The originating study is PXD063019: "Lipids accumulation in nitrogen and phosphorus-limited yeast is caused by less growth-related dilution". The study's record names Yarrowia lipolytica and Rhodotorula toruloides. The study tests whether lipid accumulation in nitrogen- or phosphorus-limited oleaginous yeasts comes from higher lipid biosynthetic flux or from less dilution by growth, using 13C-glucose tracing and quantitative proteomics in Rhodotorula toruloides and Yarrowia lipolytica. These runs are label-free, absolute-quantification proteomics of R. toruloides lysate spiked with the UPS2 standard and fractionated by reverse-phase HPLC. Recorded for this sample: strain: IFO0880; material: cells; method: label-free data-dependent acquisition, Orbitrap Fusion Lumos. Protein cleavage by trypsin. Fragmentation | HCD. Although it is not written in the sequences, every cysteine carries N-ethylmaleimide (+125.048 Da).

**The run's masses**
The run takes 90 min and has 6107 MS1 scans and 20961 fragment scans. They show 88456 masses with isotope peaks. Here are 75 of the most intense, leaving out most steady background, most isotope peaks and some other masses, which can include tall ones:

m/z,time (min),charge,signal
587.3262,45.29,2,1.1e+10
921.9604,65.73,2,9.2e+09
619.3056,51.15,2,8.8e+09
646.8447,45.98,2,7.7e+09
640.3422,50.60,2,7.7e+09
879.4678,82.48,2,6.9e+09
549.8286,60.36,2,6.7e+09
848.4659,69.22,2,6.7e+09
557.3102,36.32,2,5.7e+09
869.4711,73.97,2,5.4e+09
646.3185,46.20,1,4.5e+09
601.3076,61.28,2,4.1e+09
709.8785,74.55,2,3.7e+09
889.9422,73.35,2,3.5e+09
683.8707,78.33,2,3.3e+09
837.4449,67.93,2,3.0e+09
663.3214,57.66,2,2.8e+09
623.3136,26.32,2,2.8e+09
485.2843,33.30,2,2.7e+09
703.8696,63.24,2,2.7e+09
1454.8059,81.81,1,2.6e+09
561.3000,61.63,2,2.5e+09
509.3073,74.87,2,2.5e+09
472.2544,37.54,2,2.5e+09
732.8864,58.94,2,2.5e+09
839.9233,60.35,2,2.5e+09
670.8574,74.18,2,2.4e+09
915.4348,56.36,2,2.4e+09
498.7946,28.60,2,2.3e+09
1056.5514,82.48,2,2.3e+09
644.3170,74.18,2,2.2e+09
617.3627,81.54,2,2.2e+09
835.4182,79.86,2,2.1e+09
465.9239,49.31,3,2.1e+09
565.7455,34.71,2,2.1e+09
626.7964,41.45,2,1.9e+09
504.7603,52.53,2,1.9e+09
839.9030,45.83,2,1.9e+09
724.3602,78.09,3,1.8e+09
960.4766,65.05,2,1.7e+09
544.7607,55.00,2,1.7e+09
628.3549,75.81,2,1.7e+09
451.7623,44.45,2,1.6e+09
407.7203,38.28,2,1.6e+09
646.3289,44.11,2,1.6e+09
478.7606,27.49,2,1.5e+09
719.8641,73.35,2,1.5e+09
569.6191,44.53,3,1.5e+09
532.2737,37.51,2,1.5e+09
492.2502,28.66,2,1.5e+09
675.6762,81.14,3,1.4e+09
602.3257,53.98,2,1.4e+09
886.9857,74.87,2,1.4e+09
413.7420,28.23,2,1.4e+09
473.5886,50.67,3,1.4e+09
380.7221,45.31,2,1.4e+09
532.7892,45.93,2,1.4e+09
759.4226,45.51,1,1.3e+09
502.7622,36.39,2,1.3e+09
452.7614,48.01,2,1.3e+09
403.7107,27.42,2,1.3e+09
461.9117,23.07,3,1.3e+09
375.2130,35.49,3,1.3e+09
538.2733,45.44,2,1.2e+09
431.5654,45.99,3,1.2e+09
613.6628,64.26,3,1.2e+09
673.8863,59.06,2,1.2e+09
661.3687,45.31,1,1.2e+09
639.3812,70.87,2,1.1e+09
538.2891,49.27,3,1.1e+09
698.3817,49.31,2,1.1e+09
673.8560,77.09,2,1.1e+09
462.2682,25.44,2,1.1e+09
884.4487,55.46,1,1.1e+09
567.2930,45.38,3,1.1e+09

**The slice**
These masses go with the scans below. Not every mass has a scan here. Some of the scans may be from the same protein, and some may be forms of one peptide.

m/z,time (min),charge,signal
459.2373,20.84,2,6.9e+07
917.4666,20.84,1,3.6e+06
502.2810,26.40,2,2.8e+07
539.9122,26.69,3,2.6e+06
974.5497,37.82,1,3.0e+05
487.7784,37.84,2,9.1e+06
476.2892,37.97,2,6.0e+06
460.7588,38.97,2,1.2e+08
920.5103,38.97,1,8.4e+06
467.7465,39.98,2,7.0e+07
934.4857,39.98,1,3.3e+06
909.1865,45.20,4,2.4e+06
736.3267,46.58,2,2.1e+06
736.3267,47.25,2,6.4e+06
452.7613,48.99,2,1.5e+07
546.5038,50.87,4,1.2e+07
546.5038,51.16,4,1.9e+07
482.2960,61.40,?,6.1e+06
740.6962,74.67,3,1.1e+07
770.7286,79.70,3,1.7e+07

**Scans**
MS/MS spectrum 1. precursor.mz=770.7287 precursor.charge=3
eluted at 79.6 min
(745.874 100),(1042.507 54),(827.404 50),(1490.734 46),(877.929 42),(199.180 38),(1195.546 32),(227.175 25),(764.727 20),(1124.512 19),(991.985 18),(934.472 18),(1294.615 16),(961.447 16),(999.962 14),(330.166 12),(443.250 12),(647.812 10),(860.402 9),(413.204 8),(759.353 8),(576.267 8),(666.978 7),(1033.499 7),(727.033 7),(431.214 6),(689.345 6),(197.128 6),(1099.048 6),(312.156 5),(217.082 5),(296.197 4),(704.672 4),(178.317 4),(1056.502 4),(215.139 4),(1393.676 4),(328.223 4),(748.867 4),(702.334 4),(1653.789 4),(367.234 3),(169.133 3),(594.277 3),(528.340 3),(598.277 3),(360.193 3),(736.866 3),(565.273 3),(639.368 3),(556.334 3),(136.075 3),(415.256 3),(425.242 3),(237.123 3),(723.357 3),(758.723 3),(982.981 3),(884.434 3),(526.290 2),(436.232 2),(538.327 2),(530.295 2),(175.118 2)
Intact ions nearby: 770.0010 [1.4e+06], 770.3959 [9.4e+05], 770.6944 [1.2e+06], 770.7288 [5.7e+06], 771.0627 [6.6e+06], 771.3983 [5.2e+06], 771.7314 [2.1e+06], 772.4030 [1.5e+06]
Peak labels: y13²⁺ = 745.874; y18²⁺ = 1042.507; y14²⁺ = 827.404; y13 = 1490.734; y15²⁺ = 877.929; a2 = 199.180; y10 = 1195.546; b2 = 227.175; precursor-H2O³⁺ = 764.727; y9 = 1124.512; y17²⁺ = 991.985; y16²⁺ = 934.472; y11 = 1294.615; y8 = 961.447; internal-LTD = 330.166; b4 = 443.250; y11²⁺ = 647.812; y7 = 860.402; y6 = 759.353; y18-H2O²⁺ = 1033.499; internal-TDLT = 431.214; internal-PV = 197.128; y19²⁺ = 1099.048; internal-LTD-H2O = 312.156; internal-TD = 217.082; internal-PVV = 296.197; internal-LT = 215.139; y12 = 1393.676; b3 = 328.223; y5 = 702.334; y14 = 1653.789; internal-PVVA = 367.234; internal-PV-CO = 169.133; a5 = 528.340; y10²⁺ = 598.277; internal-YPV = 360.193; y13-H2O²⁺ = 736.866; y4 = 565.273; b6-H2O = 639.368; b5 = 556.334; Imm-Y = 136.075; a4 = 415.256; b4-H2O = 425.242; y17-H2O²⁺ = 982.981; y3 = 436.232; b5-H2O = 538.327; internal-PVVAY = 530.295; y1 = 175.118
Top candidate: ILTDLTYPVVAYTTGHEFNR (very strong)
From: Lysophospholipase NTE1 (FGENESH: predicted gene_5.496, A0A0K3CEY8)

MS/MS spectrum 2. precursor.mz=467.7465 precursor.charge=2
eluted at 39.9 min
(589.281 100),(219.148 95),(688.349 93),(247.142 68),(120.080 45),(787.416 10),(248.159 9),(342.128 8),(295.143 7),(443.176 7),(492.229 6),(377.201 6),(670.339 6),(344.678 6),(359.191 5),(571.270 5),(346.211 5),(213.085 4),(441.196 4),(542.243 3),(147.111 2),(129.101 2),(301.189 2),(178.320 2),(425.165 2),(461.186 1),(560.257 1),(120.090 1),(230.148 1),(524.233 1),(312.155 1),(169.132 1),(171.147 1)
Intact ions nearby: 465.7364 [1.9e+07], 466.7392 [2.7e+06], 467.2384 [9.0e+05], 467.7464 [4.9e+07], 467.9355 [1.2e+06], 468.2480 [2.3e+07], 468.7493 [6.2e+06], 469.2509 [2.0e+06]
Peak labels: y5 = 589.281; a2 = 219.148; y6 = 688.349; b2 = 247.142; Imm-F = 120.080; y7 = 787.416; y2 = 248.159; internal-PDE = 342.128; y5²⁺ = 295.143; internal-PDET = 443.176; y4 = 492.229; y3 = 377.201; y6-H2O = 670.339; y6²⁺ = 344.678; y3-H2O = 359.191; y5-H2O = 571.270; b3 = 346.211; internal-PD = 213.085; internal-VPDE = 441.196; y1 = 147.111; y1-H2O = 129.101; y2-H2O = 230.148; internal-VPD = 312.155
Top candidate: FVVPDETK (very strong)
From: Transketolase (AAT19DRAFT_15631, A0A2T0A7S1)

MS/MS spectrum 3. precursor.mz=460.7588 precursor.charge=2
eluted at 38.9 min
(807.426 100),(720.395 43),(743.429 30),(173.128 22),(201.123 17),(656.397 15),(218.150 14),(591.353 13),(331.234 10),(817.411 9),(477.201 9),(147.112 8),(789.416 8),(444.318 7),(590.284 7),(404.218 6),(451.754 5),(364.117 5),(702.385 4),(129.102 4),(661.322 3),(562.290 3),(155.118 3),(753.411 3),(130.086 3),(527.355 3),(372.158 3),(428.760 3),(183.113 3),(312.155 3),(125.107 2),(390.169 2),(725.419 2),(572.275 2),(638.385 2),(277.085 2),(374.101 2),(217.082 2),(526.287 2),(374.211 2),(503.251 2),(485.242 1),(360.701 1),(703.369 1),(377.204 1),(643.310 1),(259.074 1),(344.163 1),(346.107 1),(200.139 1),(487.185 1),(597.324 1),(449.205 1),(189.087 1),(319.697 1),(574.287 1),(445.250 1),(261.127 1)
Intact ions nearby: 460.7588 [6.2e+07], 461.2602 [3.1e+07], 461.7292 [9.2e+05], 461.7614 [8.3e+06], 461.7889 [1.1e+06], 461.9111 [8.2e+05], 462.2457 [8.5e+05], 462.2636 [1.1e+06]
Peak labels: y7 = 807.426; y6 = 720.395; y7-CH4SO = 743.429; a2 = 173.128; b2 = 201.123; y6-CH4SO = 656.397; y2 = 218.150; y5 = 591.353; y3 = 331.234; b4 = 477.201; y1 = 147.112; y7-H2O = 789.416; y4 = 444.318; b5 = 590.284; y7²⁺ = 404.218; precursor-H2O²⁺ = 451.754; internal-SEM[Oxidation] = 364.117; y6-H2O = 702.385; y1-H2O = 129.102; a5 = 562.290; y1-NH3 = 130.086; y5-CH4SO = 527.355; internal-EM[Oxidation]I-H2O = 372.158; precursor-CH4SO²⁺ = 428.760; b2-H2O = 183.113; b3-H2O = 312.155; internal-EM[Oxidation]I = 390.169; b5-H2O = 572.275; internal-EM[Oxidation] = 277.085; internal-SE = 217.082; b5-CH4SO = 526.287; internal-M[Oxidation]IL = 374.211; internal-EM[Oxidation]IL = 503.251; y6²⁺ = 360.701; b6 = 703.369; internal-EM[Oxidation]-H2O = 259.074; internal-SEM[Oxidation]-H2O = 346.107; y2-H2O = 200.139; a4 = 449.205; internal-SE-CO = 189.087; internal-M[Oxidation]ILA = 445.250; internal-M[Oxidation]I = 261.127
Top candidate: LSEM[Oxidation]ILAK (very strong)
From: Transketolase (AAT19DRAFT_15631, A0A2T0A7S1)

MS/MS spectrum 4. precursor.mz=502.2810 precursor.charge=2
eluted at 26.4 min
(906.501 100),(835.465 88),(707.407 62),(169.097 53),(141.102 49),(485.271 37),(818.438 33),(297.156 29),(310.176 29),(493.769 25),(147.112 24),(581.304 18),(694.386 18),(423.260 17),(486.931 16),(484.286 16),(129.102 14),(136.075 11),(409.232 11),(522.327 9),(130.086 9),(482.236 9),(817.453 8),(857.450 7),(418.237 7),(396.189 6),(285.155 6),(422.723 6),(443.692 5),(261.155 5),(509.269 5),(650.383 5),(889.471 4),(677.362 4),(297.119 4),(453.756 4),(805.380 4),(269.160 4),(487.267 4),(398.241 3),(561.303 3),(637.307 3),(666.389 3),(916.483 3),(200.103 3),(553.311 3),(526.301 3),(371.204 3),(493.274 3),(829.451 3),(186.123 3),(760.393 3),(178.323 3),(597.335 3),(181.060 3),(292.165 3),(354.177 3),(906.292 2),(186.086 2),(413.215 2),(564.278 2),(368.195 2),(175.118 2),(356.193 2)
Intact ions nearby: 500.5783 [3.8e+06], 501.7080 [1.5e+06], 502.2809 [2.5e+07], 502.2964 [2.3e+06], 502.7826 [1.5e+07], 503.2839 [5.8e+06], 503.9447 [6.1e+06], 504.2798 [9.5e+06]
Peak labels: y8 = 906.501; y7 = 835.465; y6 = 707.407; b2 = 169.097; a2 = 141.102; y7-NH3 = 818.438; b3 = 297.156; y2 = 310.176; precursor-NH3²⁺ = 493.769; y1 = 147.112; b6 = 581.304; b7 = 694.386; y3 = 423.260; y1-H2O = 129.102; Imm-Y = 136.075; y4 = 522.327; y1-NH3 = 130.086; b5 = 482.236; b8 = 857.450; y7²⁺ = 418.237; internal-GQV = 285.155; y5 = 650.383; y8-NH3 = 889.471; b7-NH3 = 677.362; y8²⁺ = 453.756; a3 = 269.160; internal-GQVL = 398.241; a7 = 666.389; internal-AQ = 200.103; a6 = 553.311; precursor-H2O²⁺ = 493.274; a8 = 829.451; y2-H2O = 292.165; b4 = 354.177; internal-QG = 186.086; internal-QGQV = 413.215; b6-NH3 = 564.278
Top candidate: PAQGQVLYK (very strong)
From: Probable quinone oxidoreductase (FGENESH: predicted gene_4.134, A0A0K3CD40)

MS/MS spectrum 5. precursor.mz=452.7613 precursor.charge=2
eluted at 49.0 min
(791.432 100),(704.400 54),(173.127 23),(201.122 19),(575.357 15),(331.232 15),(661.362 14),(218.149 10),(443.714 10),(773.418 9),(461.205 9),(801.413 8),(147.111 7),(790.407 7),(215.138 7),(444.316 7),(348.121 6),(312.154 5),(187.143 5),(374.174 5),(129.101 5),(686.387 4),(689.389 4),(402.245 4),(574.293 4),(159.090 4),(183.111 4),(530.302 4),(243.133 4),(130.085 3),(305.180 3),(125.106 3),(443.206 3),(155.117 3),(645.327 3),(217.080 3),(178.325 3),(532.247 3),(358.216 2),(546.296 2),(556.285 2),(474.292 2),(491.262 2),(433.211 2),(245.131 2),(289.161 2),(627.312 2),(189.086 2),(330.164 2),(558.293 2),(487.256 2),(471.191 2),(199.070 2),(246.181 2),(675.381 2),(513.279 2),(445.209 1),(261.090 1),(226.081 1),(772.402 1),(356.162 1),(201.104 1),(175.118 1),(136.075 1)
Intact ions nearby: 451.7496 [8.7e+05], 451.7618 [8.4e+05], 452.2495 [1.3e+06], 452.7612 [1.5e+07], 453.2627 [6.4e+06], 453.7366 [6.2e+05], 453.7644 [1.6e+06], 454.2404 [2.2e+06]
Against scan 3, the neutral mass is about 16.00 Da lighter. Shared peaks include that scan's b2, y1, y2, y3 and y4. Shifted by that mass: scan 3's b4 to 461.205, b5 to 574.293, y5 to 575.357, y6 to 704.400, y7 to 791.432.
Peak labels: y7 = 791.432; y6 = 704.400; a2 = 173.127; b2 = 201.122; y5 = 575.357; y3 = 331.232; y2 = 218.149; y7-H2O = 773.418; b4 = 461.205; y1 = 147.111; y4 = 444.316; internal-SEM = 348.121; b3-H2O = 312.154; internal-EMI = 374.174; y1-H2O = 129.101; y6-H2O = 686.387; b5 = 574.293; b2-H2O = 183.111; y1-NH3 = 130.085; internal-SE = 217.080; internal-MIL = 358.216; a5 = 546.296; b5-H2O = 556.285; a4 = 433.211; internal-MI = 245.131; internal-SE-CO = 189.086; b3 = 330.164; internal-EMIL = 487.256; internal-SE-H2O = 199.070; internal-EM = 261.090; internal-EMI-H2O = 356.162
Top candidate: LSEMILAK (very strong)
From: Transketolase (AAT19DRAFT_15631, A0A2T0A7S1)

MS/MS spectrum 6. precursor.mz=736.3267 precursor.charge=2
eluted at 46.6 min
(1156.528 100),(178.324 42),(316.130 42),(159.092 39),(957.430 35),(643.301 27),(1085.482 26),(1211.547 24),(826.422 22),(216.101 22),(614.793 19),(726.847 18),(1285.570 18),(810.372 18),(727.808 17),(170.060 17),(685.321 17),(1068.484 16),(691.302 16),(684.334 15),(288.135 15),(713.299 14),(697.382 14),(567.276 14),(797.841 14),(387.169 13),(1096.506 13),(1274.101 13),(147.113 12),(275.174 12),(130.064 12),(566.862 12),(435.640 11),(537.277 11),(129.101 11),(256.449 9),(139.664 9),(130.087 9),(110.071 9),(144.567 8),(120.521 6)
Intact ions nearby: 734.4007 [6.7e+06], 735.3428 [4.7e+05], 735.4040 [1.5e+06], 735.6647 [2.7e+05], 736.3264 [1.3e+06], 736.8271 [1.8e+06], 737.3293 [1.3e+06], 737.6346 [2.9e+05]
Peak labels: y9 = 1156.528; b2 = 316.130; Imm-W = 159.092; y7 = 957.430; y8 = 1085.482; y10 = 1285.570; y6 = 810.372; precursor-NH3²⁺ = 727.808; a2 = 288.135; y4 = 567.276; b3 = 387.169; y1 = 147.113; y2 = 275.174; y1-H2O = 129.101; y1-NH3 = 130.087
Top candidate: WQ[Deamidated]AQFNEYEQK (very strong)
From: Transketolase (AAT19DRAFT_15631, A0A2T0A7S1)

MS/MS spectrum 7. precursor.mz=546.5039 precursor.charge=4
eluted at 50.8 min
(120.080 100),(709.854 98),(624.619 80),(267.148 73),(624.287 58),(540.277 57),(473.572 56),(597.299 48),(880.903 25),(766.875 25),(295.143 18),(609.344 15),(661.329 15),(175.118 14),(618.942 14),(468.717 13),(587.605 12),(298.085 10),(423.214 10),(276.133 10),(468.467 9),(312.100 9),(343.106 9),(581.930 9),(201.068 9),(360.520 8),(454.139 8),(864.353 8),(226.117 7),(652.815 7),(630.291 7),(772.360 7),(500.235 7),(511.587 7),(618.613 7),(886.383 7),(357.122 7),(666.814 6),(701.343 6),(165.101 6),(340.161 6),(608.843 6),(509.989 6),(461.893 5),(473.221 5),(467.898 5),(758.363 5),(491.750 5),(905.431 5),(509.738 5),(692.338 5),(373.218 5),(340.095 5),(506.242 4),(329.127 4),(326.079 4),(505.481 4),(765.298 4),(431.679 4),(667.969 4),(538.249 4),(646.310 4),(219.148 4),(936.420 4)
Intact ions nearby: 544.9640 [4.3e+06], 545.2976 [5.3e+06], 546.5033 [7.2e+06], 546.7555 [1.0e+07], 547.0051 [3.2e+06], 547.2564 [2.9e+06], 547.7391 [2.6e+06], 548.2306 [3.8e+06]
Peak labels: Imm-F = 120.080; y11²⁺ = 709.854; a2 = 267.148; y8²⁺ = 540.277; y11³⁺ = 473.572; y9²⁺ = 597.299; y13²⁺ = 880.903; y12²⁺ = 766.875; b2 = 295.143; y10²⁺ = 661.329; y1 = 175.118; y13³⁺ = 587.605; internal-HWV = 423.214; internal-FQ = 276.133; internal-CN = 343.106; y8³⁺ = 360.520; internal-PQ = 226.117; y10-NH3²⁺ = 652.815; y14³⁺ = 630.291; y12³⁺ = 511.587; internal-QC = 357.122; y11-NH3²⁺ = 701.343; internal-NPQ = 340.161; y15⁴⁺+i = 509.989; y12-NH3²⁺ = 758.363; y7²⁺ = 491.750; y15⁴⁺ = 509.738; internal-QC-CO = 329.127; b5 = 765.298; y14-NH3²⁺ = 936.420
Top candidate: FFQCNPQNPHWVNRDR (very strong)
From: Transketolase (AAT19DRAFT_15631, A0A2T0A7S1)

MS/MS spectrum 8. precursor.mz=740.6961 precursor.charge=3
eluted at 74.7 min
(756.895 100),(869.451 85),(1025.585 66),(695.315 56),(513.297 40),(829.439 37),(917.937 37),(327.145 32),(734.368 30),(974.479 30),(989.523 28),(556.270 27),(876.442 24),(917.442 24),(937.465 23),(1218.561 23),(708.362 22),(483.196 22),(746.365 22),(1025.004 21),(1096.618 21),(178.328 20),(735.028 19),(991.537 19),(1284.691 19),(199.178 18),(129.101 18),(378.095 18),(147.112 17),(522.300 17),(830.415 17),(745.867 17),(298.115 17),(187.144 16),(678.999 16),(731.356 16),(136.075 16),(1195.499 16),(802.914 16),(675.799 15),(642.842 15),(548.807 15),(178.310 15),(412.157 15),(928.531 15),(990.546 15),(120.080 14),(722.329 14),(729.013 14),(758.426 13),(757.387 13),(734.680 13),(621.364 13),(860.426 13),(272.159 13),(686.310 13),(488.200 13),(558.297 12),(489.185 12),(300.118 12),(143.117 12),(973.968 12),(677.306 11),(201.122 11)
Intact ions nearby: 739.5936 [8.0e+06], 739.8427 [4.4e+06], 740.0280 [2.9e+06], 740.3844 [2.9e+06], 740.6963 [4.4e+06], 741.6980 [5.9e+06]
Peak labels: y14²⁺ = 756.895; y17²⁺ = 869.451; y9 = 1025.585; y9²⁺ = 513.297; y19²⁺ = 974.479; y18-NH3²⁺ = 937.465; y13²⁺ = 708.362; b5 = 483.196; y10 = 1096.618; precursor-NH3³⁺ = 735.028; y12 = 1284.691; y4 = 522.300; internal-SGH[Oxidation] = 298.115; y20³⁺ = 678.999; b13 = 1195.499; y12²⁺ = 642.842; y10²⁺ = 548.807; internal-NSGH[Oxidation] = 412.157; y8 = 928.531; Imm-F = 120.080; y6 = 758.426; precursor-H2O³⁺ = 734.680; y5 = 621.364; y17-H2O²⁺ = 860.426; b11-H2O²⁺ = 488.200
Top candidate: ANSGH[Oxidation]PGAPMGMAPVAHVLFSR (strong)
From: Transketolase (AAT19DRAFT_15631, A0A2T0A7S1)

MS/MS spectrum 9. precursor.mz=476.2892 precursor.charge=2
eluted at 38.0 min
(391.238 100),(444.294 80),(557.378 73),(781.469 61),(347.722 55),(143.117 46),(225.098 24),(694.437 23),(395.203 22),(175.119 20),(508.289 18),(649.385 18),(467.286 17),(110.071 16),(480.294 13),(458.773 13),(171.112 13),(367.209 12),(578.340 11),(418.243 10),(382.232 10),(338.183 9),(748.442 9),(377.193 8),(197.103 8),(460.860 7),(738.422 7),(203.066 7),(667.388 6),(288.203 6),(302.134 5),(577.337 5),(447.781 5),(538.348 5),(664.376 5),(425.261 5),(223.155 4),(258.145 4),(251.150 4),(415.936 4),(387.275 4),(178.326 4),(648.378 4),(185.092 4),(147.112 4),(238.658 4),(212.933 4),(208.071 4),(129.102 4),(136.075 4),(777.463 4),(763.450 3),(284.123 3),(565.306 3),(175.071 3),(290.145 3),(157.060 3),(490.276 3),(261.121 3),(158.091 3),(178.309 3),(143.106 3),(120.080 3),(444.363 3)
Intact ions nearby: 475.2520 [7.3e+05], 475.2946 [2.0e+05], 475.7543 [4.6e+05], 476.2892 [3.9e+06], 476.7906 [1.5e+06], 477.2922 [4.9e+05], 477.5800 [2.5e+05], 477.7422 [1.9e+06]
Peak labels: y7²⁺ = 391.238; y4 = 444.294; y5 = 557.378; y7 = 781.469; y6²⁺ = 347.722; a2 = 143.117; internal-SH = 225.098; y6 = 694.437; b4 = 395.203; y1 = 175.119; b5 = 508.289; precursor-H2O²⁺ = 467.286; Imm-H = 110.071; a5 = 480.294; b2 = 171.112; a4 = 367.209; y7-H2O²⁺ = 382.232; internal-ISH = 338.183; b4-H2O = 377.193; internal-SH-CO = 197.103; y2 = 288.203; y8²⁺ = 447.781; b7 = 664.376; internal-HI-CO = 223.155; b3 = 258.145; internal-HI = 251.150; y3 = 387.275; b8 = 777.463; b6 = 565.306; b5-H2O = 490.276; y1-NH3 = 158.091
Top candidate: GISHIGVLR (very strong)
From: Lysophospholipase NTE1 (FGENESH: predicted gene_5.496, A0A0K3CEY8)
Probable co-eluting peptide: DPAELLHR [z=2] - b3 = 284.123; y3 = 425.261; y4 = 538.348; y5 = 667.388; y6 = 738.422

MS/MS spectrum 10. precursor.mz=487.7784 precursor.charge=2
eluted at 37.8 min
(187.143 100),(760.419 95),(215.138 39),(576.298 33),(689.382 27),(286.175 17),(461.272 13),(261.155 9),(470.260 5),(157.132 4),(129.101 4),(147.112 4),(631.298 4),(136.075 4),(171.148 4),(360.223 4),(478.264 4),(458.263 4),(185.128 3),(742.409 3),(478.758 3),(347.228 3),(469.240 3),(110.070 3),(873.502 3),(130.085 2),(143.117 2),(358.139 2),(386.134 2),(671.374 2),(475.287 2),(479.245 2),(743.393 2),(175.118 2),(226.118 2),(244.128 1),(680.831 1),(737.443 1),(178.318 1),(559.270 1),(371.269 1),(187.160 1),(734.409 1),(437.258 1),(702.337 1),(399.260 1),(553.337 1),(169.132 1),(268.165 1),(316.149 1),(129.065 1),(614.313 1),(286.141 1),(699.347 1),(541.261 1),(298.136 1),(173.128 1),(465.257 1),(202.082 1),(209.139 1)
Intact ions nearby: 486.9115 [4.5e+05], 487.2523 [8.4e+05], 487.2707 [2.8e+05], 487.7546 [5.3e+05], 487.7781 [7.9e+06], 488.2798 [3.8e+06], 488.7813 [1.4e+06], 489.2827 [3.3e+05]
Peak labels: a2 = 187.143; y7 = 760.419; b2 = 215.138; y5 = 576.298; y6 = 689.382; b3 = 286.175; y4 = 461.272; y2 = 261.155; internal-LA-CO = 157.132; y1-H2O = 129.101; y1 = 147.112; y3 = 360.223; internal-LA = 185.128; y7-H2O = 742.409; y8 = 873.502; y1-NH3 = 130.085; y6-H2O = 671.374; y7-NH3 = 743.393; y2-NH3 = 244.128; y5-NH3 = 559.270; y8²⁺ = 437.258; b4 = 399.260; b3-H2O = 268.165; internal-DTV = 316.149
Top candidate: TLALDTVNK (very strong)
From: Transketolase (AAT19DRAFT_15631, A0A2T0A7S1)

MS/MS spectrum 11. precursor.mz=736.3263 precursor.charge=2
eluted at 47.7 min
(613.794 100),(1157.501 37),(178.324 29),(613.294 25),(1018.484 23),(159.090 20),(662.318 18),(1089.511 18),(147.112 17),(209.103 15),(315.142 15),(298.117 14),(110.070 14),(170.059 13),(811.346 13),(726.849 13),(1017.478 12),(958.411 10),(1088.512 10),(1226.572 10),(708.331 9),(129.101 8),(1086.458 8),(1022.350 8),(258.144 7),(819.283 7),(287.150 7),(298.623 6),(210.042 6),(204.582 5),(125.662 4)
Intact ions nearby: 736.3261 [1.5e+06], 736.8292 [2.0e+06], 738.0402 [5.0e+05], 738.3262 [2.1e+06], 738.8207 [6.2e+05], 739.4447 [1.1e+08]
Peak labels: y9 = 1157.501; Imm-W = 159.090; y1 = 147.112; b2 = 315.142; b2-NH3 = 298.117; y6 = 811.346; y7 = 958.411; y1-H2O = 129.101; y8 = 1086.458; y2-NH3 = 258.144; a2 = 287.150
Top candidate: WQAQFN[Deamidated]EYEQK (weak); alternatively WQAQFNEYEQ[Deamidated]K (very weak)
Localization is not certain.
From: Transketolase (AAT19DRAFT_15631, A0A2T0A7S1)

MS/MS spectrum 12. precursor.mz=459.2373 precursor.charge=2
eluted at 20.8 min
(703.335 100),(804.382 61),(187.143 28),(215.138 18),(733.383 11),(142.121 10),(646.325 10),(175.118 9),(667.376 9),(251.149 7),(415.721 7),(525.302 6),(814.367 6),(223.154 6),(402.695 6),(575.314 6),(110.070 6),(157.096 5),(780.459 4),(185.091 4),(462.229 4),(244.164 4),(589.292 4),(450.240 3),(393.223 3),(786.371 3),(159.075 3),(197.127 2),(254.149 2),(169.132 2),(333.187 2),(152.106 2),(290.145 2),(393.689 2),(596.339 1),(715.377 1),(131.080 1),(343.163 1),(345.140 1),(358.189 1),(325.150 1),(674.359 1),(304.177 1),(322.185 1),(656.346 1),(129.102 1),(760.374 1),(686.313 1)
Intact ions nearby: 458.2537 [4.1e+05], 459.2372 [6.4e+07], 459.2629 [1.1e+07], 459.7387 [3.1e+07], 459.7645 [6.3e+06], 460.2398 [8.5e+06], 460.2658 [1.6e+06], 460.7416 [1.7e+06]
Peak labels: y7 = 703.335; y8 = 804.382; a2 = 187.143; b2 = 215.138; y1 = 175.118; y8²⁺ = 402.695; a3 = 244.164; y5 = 589.292; y8-H2O = 786.371; internal-TG = 159.075; b2-H2O = 197.127; b3-H2O = 254.149; y2 = 290.145; y8-H2O²⁺ = 393.689; internal-TG-CO = 131.080; y7-H2O²⁺ = 343.163; internal-TGGE = 345.140; y7-NH3 = 686.313
Top candidate: ITGGEGIDR (strong)
From: Probable quinone oxidoreductase (FGENESH: predicted gene_4.134, A0A0K3CD40)
Probable co-eluting peptide: HLAAPPSPK [z=2] - b2 = 251.149; b3 = 322.185; b4 = 393.223; y5 = 525.302; y6 = 596.339; y7 = 667.376; b7 = 674.359; y8 = 780.459

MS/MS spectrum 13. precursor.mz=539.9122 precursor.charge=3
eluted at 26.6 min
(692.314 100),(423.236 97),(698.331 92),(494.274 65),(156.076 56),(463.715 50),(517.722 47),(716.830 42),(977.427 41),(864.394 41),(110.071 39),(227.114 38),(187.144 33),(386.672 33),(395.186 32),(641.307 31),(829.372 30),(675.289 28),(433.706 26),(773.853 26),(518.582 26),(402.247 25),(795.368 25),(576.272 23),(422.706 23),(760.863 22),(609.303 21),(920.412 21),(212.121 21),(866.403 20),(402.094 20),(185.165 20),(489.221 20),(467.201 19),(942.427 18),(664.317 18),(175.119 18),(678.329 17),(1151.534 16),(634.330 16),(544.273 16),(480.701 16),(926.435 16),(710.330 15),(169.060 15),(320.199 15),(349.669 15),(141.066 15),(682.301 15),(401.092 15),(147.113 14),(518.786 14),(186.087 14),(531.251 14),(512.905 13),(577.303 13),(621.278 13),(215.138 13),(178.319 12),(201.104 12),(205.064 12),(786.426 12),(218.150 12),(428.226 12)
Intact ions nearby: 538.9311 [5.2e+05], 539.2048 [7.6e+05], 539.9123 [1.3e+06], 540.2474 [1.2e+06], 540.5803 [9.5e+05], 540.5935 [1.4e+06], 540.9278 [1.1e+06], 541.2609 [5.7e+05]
Against scan 8, this peptide measures about 602.35 Da lighter. Moved by the same mass, divided by the ion's charge: scan 8's y6 to 156.076 (y1 here), y9 to 423.236 (y4 here), y9²⁺ to 212.121 (y4²⁺ here), y10 to 494.274 (y5 here).
Peak labels: b8 = 692.314; y4 = 423.236; y7 = 698.331; y5 = 494.274; y1 = 156.076; y9²⁺ = 463.715; y15²⁺ = 716.830; b11 = 977.427; Imm-H = 110.071; y2 = 227.114; b9-NH3²⁺ = 386.672; b9²⁺ = 395.186; y6 = 641.307; y8 = 829.372; b8-NH3 = 675.289; y16²⁺ = 773.853; precursor-CH4SO³⁺ = 518.582; y12²⁺ = 576.272; b10 = 920.412; y4²⁺ = 212.121; b11²⁺ = 489.221; b5 = 467.201; a8 = 664.317; y12 = 1151.534; y7-CH4SO = 634.330; y12-CH4SO²⁺ = 544.273; b11-NH3²⁺ = 480.701; y9 = 926.435; b2-NH3 = 169.060; y7²⁺ = 349.669; b2 = 186.087; b7 = 621.278; internal-GM[Oxidation] = 205.064
Top candidate: ANSGHPGAPMGM[Oxidation]APVAH (very strong)
From: Transketolase (AAT19DRAFT_15631, A0A2T0A7S1)

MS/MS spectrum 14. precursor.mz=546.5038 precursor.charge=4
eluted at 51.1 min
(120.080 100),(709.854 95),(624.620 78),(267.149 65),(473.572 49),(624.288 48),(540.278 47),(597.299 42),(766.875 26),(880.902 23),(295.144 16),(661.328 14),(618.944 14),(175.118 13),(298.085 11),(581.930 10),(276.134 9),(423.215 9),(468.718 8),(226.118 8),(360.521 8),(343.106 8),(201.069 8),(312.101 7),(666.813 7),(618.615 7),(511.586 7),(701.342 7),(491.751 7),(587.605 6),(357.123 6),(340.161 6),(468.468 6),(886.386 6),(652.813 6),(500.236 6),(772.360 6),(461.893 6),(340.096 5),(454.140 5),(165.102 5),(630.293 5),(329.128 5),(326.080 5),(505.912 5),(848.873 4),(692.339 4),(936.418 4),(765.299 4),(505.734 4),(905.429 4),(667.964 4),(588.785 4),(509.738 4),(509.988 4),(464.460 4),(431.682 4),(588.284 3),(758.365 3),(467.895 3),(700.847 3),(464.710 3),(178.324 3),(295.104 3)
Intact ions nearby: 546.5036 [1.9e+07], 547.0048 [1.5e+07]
Same precursor as scan 7 and at about the same time. The peaks in common include that scan's y11²⁺, y11³⁺, y12²⁺, y12³⁺, y13²⁺, y13³⁺, y14³⁺ and y15⁴⁺.
Peak labels: Imm-F = 120.080; y11²⁺ = 709.854; a2 = 267.149; y11³⁺ = 473.572; y8²⁺ = 540.278; y9²⁺ = 597.299; y12²⁺ = 766.875; y13²⁺ = 880.902; b2 = 295.144; y10²⁺ = 661.328; y1 = 175.118; internal-FQ = 276.134; internal-HWV = 423.215; internal-PQ = 226.118; y8³⁺ = 360.521; internal-CN = 343.106; y12³⁺ = 511.586; y11-NH3²⁺ = 701.342; y7²⁺ = 491.751; y13³⁺ = 587.605; internal-QC = 357.123; internal-NPQ = 340.161; y10-NH3²⁺ = 652.813; y14³⁺ = 630.293; internal-QC-CO = 329.128; y14-NH3²⁺ = 936.418; b5 = 765.299; y9-NH3²⁺ = 588.785; y15⁴⁺ = 509.738; y15⁴⁺+i = 509.988; y12-NH3²⁺ = 758.365; y11-H2O²⁺ = 700.847
Top candidate: FFQCNPQNPHWVNRDR (very strong)
From: Transketolase (AAT19DRAFT_15631, A0A2T0A7S1)

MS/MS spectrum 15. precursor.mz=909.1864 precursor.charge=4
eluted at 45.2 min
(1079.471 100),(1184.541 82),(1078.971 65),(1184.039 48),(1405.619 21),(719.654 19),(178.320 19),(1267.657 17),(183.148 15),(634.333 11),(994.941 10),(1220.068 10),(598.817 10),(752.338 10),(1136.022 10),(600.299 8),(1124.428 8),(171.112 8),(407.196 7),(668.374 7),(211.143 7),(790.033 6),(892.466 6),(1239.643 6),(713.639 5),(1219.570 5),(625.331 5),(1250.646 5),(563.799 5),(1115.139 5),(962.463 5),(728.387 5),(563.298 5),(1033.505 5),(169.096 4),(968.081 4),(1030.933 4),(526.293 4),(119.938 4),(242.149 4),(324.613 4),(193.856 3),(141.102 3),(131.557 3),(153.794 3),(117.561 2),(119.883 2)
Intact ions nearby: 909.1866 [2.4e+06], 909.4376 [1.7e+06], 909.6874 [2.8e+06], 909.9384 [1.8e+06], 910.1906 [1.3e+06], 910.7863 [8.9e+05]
Peak labels: y21²⁺+i = 1079.471; y23²⁺+i = 1184.541; y21²⁺ = 1078.971; y23²⁺ = 1184.039; y13 = 1405.619; y21³⁺ = 719.654; b13 = 1267.657; internal-PL-CO = 183.148; b13²⁺ = 634.333; y19²⁺ = 994.941; y24²⁺+i = 1220.068; b12²⁺ = 598.817; b6 = 600.299; y10 = 1124.428; b2 = 171.112; y3 = 407.196; internal-PL = 211.143; y24²⁺ = 1219.570; b13-H2O²⁺ = 625.331; b13-NH3 = 1250.646; b11²⁺+i = 563.799; b7 = 728.387; b11²⁺ = 563.298; internal-AP = 169.096; b3 = 242.149; internal-AP-CO = 141.102
Top candidate: LGATEQKPTQAAAPLPASSSQGHPALSEAEEGDMEK (strong)
From: BY PROTMAP: gi|472586348|gb|EMS23876.1| Dynamitin subunit 2 [Rhodosporidium toruloides NP11] gi|647397564|emb|CDR40685.1| RHTO0S05e06238g1_1 [Rhodosporidium toruloides] (FGENESH: predicted gene_12.114, A0A0K3CM90)

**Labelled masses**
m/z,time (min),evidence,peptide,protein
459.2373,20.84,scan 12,ITGGEGIDR,Probable quinone oxidoreductase (A0A0K3CD40)
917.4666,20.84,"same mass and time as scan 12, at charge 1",ITGGEGIDR,Probable quinone oxidoreductase (A0A0K3CD40)
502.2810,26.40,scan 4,PAQGQVLYK,Probable quinone oxidoreductase (A0A0K3CD40)
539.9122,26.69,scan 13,ANSGHPGAPMGM[Oxidation]APVAH,Transketolase (A0A2T0A7S1)
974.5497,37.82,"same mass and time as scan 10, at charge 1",TLALDTVNK,Transketolase (A0A2T0A7S1)
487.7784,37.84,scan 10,TLALDTVNK,Transketolase (A0A2T0A7S1)
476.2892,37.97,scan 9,GISHIGVLR,Lysophospholipase NTE1 (A0A0K3CEY8)
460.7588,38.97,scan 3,LSEM[Oxidation]ILAK,Transketolase (A0A2T0A7S1)
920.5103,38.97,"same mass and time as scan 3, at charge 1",LSEM[Oxidation]ILAK,Transketolase (A0A2T0A7S1)
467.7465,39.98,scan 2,FVVPDETK,Transketolase (A0A2T0A7S1)
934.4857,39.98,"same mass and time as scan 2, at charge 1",FVVPDETK,Transketolase (A0A2T0A7S1)
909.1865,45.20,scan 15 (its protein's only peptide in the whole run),LGATEQKPTQAAAPLPASSSQGHPALSEAEEGDMEK,BY PROTMAP: gi|472586348|gb|EMS23876.1| Dynamitin subunit 2 [Rhodosporidium toruloides NP11] gi|647397564|emb|CDR40685.1| RHTO0S05e06238g1_1 [Rhodosporidium toruloides] (A0A0K3CM90) (rests on one peptide)
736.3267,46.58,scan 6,WQ[Deamidated]AQFNEYEQK,Transketolase (A0A2T0A7S1)
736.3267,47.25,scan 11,WQAQFN[Deamidated]EYEQK (site uncertain),Transketolase (A0A2T0A7S1)
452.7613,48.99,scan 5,LSEMILAK,Transketolase (A0A2T0A7S1)
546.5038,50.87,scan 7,FFQCNPQNPHWVNRDR,Transketolase (A0A2T0A7S1)
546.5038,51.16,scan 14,FFQCNPQNPHWVNRDR,Transketolase (A0A2T0A7S1)
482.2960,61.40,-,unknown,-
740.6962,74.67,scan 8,ANSGH[Oxidation]PGAPMGMAPVAHVLFSR,Transketolase (A0A2T0A7S1)
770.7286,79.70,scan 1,ILTDLTYPVVAYTTGHEFNR,Lysophospholipase NTE1 (A0A0K3CEY8)

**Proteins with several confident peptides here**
- Scans 1 and 9: 2 peptides of Lysophospholipase NTE1 (FGENESH: predicted gene_5.496, A0A0K3CEY8). These scans cover residues 1397-1405 and 1456-1475 of its 1677 residues.
- Scans 2, 3, 5, 6, 7, 8, 10, 11, 13 and 14: 7 peptides of Transketolase (AAT19DRAFT_15631, A0A2T0A7S1). These scans cover residues 18-64, 290-297, 314-324 and 363-370 of its 687 residues.
- Scans 4 and 12: 2 peptides of Probable quinone oxidoreductase (FGENESH: predicted gene_4.134, A0A0K3CD40). These scans cover residues 69-77 and 246-254 of its 373 residues.